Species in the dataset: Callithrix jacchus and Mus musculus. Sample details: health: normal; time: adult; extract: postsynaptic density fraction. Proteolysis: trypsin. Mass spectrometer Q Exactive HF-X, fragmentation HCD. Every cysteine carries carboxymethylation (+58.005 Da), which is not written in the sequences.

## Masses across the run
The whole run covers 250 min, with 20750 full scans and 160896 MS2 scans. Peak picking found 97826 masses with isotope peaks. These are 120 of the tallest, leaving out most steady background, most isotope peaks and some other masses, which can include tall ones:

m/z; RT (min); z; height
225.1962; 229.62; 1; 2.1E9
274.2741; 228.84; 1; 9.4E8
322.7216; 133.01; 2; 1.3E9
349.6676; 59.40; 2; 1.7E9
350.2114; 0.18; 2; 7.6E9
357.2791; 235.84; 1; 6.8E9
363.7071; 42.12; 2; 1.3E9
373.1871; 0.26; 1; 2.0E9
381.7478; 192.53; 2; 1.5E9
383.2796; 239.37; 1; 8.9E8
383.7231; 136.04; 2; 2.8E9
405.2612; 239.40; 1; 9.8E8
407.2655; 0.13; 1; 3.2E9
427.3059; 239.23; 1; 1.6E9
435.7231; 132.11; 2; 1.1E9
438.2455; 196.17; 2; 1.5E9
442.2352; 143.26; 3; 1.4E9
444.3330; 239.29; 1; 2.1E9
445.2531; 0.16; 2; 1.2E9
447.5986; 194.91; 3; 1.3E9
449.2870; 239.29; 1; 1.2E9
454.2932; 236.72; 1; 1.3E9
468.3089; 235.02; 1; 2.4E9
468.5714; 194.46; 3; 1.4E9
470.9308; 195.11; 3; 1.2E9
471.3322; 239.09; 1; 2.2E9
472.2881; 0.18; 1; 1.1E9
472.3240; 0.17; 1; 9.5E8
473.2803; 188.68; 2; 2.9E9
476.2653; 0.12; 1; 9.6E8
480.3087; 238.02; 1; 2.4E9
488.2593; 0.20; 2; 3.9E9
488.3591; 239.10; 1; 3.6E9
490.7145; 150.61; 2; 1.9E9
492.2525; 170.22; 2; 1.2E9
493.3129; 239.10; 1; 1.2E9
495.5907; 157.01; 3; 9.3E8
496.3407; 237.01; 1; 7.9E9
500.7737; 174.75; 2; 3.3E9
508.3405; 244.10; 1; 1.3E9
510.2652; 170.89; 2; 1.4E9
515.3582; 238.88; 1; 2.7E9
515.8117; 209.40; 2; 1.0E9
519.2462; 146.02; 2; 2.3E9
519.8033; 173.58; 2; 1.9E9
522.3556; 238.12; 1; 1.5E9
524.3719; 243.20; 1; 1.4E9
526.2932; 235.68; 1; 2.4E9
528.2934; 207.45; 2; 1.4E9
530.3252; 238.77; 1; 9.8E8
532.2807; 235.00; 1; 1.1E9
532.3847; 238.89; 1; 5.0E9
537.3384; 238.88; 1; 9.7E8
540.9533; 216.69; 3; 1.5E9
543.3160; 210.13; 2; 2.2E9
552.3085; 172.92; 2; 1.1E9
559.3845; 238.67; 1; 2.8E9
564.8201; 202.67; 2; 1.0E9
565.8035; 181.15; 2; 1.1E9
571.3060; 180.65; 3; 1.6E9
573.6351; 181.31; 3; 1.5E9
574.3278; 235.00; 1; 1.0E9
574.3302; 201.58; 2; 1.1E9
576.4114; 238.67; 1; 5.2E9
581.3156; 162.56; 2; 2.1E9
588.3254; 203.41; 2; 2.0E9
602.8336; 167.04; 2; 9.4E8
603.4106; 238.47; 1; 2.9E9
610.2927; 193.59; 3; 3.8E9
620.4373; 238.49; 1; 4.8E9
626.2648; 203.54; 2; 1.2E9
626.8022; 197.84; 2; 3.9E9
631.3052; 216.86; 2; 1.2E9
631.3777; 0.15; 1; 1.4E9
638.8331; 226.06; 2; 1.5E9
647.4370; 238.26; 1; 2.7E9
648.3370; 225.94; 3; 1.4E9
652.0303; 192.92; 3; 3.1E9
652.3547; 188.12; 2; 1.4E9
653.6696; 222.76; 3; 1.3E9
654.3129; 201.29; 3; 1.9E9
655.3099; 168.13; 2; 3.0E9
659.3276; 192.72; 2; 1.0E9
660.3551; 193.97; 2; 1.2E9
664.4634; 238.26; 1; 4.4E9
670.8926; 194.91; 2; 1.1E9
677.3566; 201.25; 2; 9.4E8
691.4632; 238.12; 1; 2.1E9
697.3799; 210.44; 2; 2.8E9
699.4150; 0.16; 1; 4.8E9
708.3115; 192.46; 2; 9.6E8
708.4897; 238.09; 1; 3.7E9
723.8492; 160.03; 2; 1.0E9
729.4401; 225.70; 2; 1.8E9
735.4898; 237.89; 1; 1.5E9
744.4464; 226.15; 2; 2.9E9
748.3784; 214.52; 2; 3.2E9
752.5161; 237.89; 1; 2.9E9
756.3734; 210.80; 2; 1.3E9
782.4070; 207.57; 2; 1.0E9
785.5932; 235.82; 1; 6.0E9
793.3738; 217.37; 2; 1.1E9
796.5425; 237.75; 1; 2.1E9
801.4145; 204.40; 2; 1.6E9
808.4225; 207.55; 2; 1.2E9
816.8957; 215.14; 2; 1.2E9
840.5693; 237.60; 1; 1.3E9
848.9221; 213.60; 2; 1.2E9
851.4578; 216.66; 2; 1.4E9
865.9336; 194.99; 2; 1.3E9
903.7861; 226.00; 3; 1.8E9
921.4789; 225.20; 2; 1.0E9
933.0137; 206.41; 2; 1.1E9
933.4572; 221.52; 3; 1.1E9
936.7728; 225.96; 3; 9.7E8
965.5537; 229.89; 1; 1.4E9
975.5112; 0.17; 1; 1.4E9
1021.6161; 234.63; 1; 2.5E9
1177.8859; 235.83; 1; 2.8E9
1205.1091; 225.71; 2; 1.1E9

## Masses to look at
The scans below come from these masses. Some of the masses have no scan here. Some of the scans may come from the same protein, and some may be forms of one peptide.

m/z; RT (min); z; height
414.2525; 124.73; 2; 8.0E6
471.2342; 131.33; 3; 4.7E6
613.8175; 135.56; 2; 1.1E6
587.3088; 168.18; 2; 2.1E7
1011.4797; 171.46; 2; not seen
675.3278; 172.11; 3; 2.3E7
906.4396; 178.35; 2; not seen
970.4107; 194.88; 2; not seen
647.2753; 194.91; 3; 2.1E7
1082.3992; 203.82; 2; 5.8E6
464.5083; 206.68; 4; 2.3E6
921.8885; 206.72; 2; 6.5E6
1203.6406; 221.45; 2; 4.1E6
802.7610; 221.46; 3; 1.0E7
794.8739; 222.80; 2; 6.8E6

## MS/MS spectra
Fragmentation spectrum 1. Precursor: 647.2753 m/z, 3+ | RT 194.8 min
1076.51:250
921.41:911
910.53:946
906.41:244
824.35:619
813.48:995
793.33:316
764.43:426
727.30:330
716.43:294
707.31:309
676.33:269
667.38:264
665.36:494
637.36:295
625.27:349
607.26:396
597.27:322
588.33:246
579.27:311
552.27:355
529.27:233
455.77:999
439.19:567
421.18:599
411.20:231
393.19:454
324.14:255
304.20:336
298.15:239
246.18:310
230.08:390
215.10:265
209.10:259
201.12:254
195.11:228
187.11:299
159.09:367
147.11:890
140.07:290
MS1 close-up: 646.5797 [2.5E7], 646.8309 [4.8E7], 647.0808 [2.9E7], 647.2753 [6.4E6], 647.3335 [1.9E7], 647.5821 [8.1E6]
Assignment: VDIDQCSSDGWFSGTHK - 0.90
Annotated peaks:
147.11 → y1
529.27 → y5
676.33 → y6
215.10 → b2
187.11 → a2
159.09 → W immonium

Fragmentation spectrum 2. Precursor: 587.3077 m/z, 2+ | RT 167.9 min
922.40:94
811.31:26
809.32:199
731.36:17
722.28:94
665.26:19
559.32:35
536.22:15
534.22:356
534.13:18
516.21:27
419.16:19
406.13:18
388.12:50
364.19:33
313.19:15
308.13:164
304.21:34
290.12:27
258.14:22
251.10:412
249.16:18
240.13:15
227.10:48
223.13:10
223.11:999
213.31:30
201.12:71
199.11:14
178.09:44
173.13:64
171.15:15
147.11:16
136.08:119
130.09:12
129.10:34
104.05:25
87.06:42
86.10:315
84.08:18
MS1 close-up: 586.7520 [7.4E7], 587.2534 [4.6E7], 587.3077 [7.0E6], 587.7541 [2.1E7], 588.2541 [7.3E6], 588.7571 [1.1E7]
Assignment: SLLEGDPSISR - 0.30
Annotated peaks:
559.32 → y5
731.36 → y7
201.12 → b2
173.13 → a2
86.10 → L/I immonium
Probably mixed in: SYLSGMPECK [z=2] - y1 147.11, b2 251.10, y2 308.13, b3 364.19, y4 534.22, y5 665.26, y6 722.28, y7 809.32, y8 922.40

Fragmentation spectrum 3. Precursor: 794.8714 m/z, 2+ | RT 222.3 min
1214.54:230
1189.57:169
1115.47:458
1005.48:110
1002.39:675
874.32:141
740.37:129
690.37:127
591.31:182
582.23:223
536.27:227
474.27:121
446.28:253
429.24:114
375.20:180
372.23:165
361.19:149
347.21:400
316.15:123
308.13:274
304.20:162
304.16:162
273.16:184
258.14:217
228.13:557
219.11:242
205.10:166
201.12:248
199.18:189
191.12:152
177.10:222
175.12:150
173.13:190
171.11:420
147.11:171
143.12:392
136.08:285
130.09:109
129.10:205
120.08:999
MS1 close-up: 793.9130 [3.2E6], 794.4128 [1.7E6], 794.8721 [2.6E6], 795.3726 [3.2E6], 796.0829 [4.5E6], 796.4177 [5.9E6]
Assignment: GLGFVLGAYECICK - 0.99
Annotated peaks:
147.11 → y1
308.13 → y2
582.23 → y4
874.32 → y6
1002.39 → y8
1115.47 → y9
1214.54 → y10
171.11 → b2
228.13 → b3
375.20 → b4
474.27 → b5
129.10 → y1-H2O
130.09 → y1-NH3
143.12 → a2
347.21 → a4
446.28 → a5
177.10 → GF-CO internal
205.10 → GF internal
304.16 → GFV internal
120.08 → F immonium
136.08 → Y immonium

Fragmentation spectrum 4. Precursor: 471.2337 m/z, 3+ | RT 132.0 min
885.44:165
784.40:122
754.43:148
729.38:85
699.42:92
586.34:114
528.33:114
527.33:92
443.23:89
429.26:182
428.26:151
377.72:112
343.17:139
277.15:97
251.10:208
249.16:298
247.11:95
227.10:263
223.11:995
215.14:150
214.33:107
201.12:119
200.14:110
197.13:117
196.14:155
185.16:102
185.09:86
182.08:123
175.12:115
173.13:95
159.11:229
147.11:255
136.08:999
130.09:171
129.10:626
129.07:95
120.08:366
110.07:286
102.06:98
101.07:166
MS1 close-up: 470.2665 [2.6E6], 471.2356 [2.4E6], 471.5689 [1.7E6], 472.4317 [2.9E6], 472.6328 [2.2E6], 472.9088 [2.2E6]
Assignment: SYLYTGDSHQLK - 0.85
Annotated peaks:
147.11 → y1
784.40 → y7
885.44 → y8
443.23 → y8²⁺
251.10 → b2
129.10 → y1-H2O
130.09 → y1-NH3
223.11 → a2
249.16 → YL-CO internal
277.15 → YL internal
101.07 → Q immonium
110.07 → H immonium
136.08 → Y immonium

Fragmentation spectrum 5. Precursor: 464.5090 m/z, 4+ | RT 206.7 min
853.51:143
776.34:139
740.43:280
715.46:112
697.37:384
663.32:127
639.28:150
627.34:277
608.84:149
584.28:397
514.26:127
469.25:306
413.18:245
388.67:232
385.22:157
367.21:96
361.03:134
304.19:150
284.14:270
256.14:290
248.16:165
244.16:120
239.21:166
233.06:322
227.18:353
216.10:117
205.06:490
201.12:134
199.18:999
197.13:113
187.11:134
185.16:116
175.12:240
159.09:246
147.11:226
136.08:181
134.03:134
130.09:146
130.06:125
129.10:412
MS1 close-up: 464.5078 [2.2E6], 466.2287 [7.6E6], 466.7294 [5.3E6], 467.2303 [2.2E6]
Assignment: ILPWEPEHLILEHTK - 0.99
Annotated peaks:
147.11 → y1
248.16 → y2
385.22 → y3
514.26 → y4
627.34 → y5
740.43 → y6
853.51 → y7
608.84 → y10²⁺
227.18 → b2
129.10 → y1-H2O
130.09 → y1-NH3
367.21 → y3-H2O
199.18 → a2
413.18 → PWE internal
639.28 → PWEPE internal
776.34 → PWEPEH internal
159.09 → W immonium

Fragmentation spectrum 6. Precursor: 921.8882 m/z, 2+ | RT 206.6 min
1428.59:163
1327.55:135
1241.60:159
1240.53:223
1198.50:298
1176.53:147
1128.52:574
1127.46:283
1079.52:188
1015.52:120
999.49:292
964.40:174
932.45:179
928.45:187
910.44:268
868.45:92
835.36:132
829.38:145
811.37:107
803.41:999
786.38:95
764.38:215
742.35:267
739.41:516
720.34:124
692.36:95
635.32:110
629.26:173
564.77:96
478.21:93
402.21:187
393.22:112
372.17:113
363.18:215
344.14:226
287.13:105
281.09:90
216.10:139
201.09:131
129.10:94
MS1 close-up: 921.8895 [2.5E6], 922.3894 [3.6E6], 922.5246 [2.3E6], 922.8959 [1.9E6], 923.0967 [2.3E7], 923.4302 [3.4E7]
Assignment: DDIATEAYEDELDMGR - 0.99
Annotated peaks:
363.18 → y3
478.21 → y4
720.34 → y6
835.36 → y7
964.40 → y8
1127.46 → y9
1198.50 → y10
1327.55 → y11
1428.59 → y12
344.14 → b3

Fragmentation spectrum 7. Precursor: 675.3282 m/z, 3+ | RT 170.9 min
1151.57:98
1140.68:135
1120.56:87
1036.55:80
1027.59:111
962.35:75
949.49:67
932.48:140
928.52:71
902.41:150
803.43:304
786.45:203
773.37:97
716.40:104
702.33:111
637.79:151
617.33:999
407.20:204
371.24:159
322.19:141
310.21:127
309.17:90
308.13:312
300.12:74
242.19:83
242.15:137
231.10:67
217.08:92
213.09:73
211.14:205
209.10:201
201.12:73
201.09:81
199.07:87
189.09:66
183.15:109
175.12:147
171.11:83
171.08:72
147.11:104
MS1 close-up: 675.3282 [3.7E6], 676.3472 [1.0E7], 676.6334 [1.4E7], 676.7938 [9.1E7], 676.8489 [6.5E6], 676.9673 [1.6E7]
Assignment: LKEDSEAESTESVPLVCK via the M+2 peak - 0.99
Annotated peaks:
147.11 → y1
308.13 → y2
407.20 → y3
617.33 → y5
309.17 → y5²⁺
716.40 → y6
803.43 → y7
932.48 → y8
1120.56 → y10
242.19 → b2
702.33 → b6
773.37 → b7
902.41 → b8
171.08 → ST-H2O internal
183.15 → PL-CO internal
189.09 → ST internal
199.07 → SE-H2O internal
201.09 → EA internal
211.14 → PL internal
213.09 → TE-H2O internal
217.08 → SE internal
231.10 → TE internal
310.21 → VPL internal

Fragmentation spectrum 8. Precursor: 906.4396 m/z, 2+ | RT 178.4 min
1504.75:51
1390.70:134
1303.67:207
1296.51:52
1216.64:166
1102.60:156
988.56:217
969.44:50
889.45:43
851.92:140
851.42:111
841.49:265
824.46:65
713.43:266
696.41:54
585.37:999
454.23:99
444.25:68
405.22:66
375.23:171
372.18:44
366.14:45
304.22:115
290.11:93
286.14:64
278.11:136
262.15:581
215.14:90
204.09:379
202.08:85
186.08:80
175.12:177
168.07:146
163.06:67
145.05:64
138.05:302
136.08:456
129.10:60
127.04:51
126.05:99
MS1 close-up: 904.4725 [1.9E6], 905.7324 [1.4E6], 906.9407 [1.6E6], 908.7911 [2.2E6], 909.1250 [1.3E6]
Assignment: GSYNSSNNFQQPLISR - 0.99
Annotated peaks:
175.12 → y1
262.15 → y2
375.23 → y3
585.37 → y5
713.43 → y6
841.49 → y7
988.56 → y8
1102.60 → y9
1216.64 → y10
1303.67 → y11
1390.70 → y12
1504.75 → y13
696.41 → y6-NH3
824.46 → y7-NH3
290.11 → b3-H2O
202.08 → NS internal
278.11 → YN internal
136.08 → Y immonium

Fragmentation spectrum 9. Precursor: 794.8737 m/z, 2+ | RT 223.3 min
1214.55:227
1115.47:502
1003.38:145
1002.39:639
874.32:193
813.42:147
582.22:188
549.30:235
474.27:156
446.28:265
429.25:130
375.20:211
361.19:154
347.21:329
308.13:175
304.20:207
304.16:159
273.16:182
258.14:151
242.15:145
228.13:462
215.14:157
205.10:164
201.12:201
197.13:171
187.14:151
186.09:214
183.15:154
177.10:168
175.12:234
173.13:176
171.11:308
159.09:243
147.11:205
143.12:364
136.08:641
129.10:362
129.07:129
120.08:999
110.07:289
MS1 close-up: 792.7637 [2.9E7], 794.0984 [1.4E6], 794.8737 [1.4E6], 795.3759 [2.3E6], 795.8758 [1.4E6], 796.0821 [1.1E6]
Same precursor as scan 3. Recurring here: that scan's b5, y1, y2, y4, y6, y8, y9 and y10.
Assignment: GLGFVLGAYECICK - 0.99
Annotated peaks:
147.11 → y1
308.13 → y2
582.22 → y4
874.32 → y6
1002.39 → y8
1115.47 → y9
1214.55 → y10
171.11 → b2
228.13 → b3
375.20 → b4
474.27 → b5
129.10 → y1-H2O
143.12 → a2
347.21 → a4
446.28 → a5
129.07 → GA internal
177.10 → GF-CO internal
205.10 → GF internal
242.15 → LGA internal
304.16 → GFV internal
120.08 → F immonium
136.08 → Y immonium

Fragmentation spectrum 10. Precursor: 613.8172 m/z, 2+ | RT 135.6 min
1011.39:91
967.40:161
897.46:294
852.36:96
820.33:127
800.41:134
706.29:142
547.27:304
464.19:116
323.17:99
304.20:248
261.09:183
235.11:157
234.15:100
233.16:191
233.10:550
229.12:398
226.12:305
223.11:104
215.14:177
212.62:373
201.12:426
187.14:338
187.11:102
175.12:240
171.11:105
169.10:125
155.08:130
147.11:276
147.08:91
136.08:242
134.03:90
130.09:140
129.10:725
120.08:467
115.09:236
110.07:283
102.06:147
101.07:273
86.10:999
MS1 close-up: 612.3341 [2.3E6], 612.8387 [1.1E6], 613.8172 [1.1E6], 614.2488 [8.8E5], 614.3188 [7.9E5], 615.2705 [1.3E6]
Assignment: DLTPGPVPSESK - 0.99
Annotated peaks:
147.11 → y1
234.15 → y2
547.27 → y5
800.41 → y8
897.46 → y9
229.12 → b2
129.10 → y1-H2O
130.09 → y1-NH3
201.12 → a2
86.10 → L/I immonium
102.06 → E immonium

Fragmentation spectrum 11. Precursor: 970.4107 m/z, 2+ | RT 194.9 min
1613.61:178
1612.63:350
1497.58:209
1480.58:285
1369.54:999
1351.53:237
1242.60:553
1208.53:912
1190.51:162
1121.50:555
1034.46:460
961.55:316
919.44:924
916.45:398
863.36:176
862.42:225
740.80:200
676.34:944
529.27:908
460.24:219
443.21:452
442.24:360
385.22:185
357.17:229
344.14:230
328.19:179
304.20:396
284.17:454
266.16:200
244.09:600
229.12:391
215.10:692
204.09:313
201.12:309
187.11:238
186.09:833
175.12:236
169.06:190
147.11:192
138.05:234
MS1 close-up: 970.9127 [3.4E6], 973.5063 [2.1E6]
Same neutral mass as scan 1, in a different charge state and at about the same time. Shared peaks include scan 1's b2, y1, y5 and y6.
Assignment: VDIDQCSSDGWFSGTHK - 0.99
Annotated peaks:
147.11 → y1
284.17 → y2
385.22 → y3
442.24 → y4
529.27 → y5
676.34 → y6
862.42 → y7
919.44 → y8
1034.46 → y9
1121.50 → y10
1208.53 → y11
1369.54 → y12
1612.63 → y14
863.36 → y15²⁺
215.10 → b2
328.19 → b3
443.21 → b4
266.16 → y2-H2O
1190.51 → y11-H2O
1351.53 → y12-H2O
740.80 → y13-NH3²⁺
1480.58 → b13-H2O
187.11 → a2
201.12 → DI-CO internal
229.12 → DI internal
244.09 → DQ internal
344.14 → DID internal

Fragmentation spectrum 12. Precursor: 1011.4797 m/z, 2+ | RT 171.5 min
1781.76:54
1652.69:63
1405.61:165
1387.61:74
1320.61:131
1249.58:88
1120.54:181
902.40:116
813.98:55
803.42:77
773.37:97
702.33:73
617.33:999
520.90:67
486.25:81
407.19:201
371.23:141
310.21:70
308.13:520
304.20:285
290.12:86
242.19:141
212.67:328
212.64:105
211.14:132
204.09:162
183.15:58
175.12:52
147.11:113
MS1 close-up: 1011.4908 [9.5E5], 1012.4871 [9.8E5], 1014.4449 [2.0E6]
Assignment: LKEDSEAESTESVPLVCK - 0.99
Annotated peaks:
147.11 → y1
308.13 → y2
407.19 → y3
617.33 → y5
803.42 → y7
1120.54 → y10
1249.58 → y11
1320.61 → y12
242.19 → b2
371.23 → b3
486.25 → b4
702.33 → b6
773.37 → b7
902.40 → b8
1405.61 → b13
290.12 → y2-H2O
1387.61 → b13-H2O
183.15 → PL-CO internal
211.14 → PL internal
310.21 → VPL internal

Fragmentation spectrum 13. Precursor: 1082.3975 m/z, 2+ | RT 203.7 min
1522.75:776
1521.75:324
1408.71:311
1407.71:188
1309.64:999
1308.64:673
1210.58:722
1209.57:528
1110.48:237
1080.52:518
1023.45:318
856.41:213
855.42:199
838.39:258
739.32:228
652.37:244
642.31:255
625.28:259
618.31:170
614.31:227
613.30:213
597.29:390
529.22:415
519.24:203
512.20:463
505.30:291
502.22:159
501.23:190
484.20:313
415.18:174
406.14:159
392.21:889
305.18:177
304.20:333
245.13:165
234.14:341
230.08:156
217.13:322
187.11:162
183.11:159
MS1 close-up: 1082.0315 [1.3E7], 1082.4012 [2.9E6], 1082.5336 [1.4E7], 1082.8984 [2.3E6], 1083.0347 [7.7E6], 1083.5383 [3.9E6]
Assignment: EGCPFCADDSPCFVQEDK - 0.60
Annotated peaks:
519.24 → y4
618.31 → y5
1023.45 → y8
1110.48 → y9
501.23 → y4-H2O
502.22 → y4-NH3
Probably mixed in: LGEDNINVVEGNEQFISASK [z=2] - y2 234.14, y3 305.18, y4 392.21, b4 415.18, y5 505.30, b5 529.22, b6 642.31, y6 652.37, b8 855.42, y10 1080.52, y11 1209.57, y12 1308.64, y13 1407.71, y14 1521.75

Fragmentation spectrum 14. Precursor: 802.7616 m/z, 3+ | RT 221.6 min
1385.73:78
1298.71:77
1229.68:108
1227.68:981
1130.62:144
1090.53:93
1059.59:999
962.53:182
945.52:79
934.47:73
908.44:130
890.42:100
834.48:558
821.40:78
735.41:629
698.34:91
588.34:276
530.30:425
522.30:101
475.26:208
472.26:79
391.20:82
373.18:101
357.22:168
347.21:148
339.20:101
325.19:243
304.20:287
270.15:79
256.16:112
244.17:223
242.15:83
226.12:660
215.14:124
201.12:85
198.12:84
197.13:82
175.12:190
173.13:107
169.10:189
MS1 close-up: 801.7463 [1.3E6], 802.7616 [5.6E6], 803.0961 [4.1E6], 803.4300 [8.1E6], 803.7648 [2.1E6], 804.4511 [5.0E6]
Assignment: AAITFSTESLSAPAPQVFLQATR - 0.99
Annotated peaks:
175.12 → y1
347.21 → y3
475.26 → y4
588.34 → y5
735.41 → y6
834.48 → y7
962.53 → y8
1059.59 → y9
530.30 → y9²⁺
1130.62 → y10
1227.68 → y11
1298.71 → y12
1385.73 → y13
256.16 → b3
357.22 → b4
821.40 → b8
908.44 → b9
945.52 → y8-NH3
339.20 → b4-H2O
890.42 → b9-H2O
1090.53 → b11-H2O
169.10 → AP internal
173.13 → SL-CO internal
197.13 → IT-H2O internal
198.12 → PQ-CO internal
201.12 → SL internal
215.14 → IT internal
226.12 → PQ internal
242.15 → LQ internal
325.19 → PQV internal
472.26 → PQVF internal

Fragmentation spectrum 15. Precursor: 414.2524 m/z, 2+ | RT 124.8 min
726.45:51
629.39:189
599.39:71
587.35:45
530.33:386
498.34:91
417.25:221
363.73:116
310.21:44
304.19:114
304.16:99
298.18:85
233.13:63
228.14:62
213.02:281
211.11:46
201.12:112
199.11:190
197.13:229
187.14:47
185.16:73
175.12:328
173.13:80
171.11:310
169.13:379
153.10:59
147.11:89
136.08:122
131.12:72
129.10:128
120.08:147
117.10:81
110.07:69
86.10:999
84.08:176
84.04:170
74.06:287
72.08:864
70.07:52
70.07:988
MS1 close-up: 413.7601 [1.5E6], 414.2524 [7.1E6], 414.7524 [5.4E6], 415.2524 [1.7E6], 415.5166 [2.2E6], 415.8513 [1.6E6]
Assignment: TPVLLER - 0.99
Annotated peaks:
175.12 → y1
417.25 → y3
530.33 → y4
629.39 → y5
726.45 → y6
363.73 → y6²⁺
199.11 → b2
298.18 → b3
74.06 → a1
171.11 → a2
169.13 → PV-CO internal
197.13 → PV internal
310.21 → PVL internal
70.07 → P immonium
72.08 → V immonium
84.04 → E-H2O immonium
86.10 → L/I immonium

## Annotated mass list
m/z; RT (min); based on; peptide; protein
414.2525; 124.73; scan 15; TPVLLER; GPR158
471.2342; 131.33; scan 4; SYLYTGDSHQLK; GPR158
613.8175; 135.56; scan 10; DLTPGPVPSESK; GPR158
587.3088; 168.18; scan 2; SLLEGDPSISR (only a guess); GPR158, if the peptide is right
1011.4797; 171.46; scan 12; LKEDSEAESTESVPLVCK; GPR158
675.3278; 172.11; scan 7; LKEDSEAESTESVPLVCK via the M+2 peak; GPR158
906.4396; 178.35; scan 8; GSYNSSNNFQQPLISR; GPR158
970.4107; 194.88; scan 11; VDIDQCSSDGWFSGTHK; GPR158
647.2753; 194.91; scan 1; VDIDQCSSDGWFSGTHK; GPR158
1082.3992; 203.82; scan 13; EGCPFCADDSPCFVQEDK (uncertain); GPR158, if the peptide is right
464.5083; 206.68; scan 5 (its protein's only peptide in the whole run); ILPWEPEHLILEHTK; NEXN (rests on one peptide)
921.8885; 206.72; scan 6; DDIATEAYEDELDMGR; GPR158
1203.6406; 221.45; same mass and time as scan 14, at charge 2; AAITFSTESLSAPAPQVFLQATR; GPR158
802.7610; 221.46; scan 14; AAITFSTESLSAPAPQVFLQATR; GPR158
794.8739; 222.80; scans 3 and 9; GLGFVLGAYECICK; GPR158

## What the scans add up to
- Scans 1, 3, 4, 6, 7, 8, 9, 10, 11, 12, 14 and 15: 9 peptides of G protein-coupled receptor 158 (GPR158, F7HR18). These scans cover residues 84-95, 174-196, 313-329, 342-355, 676-691, 861-878, 1013-1024, 1092-1098 and 1153-1168 of its 1215 residues. Scans 2 and 13 may belong here too.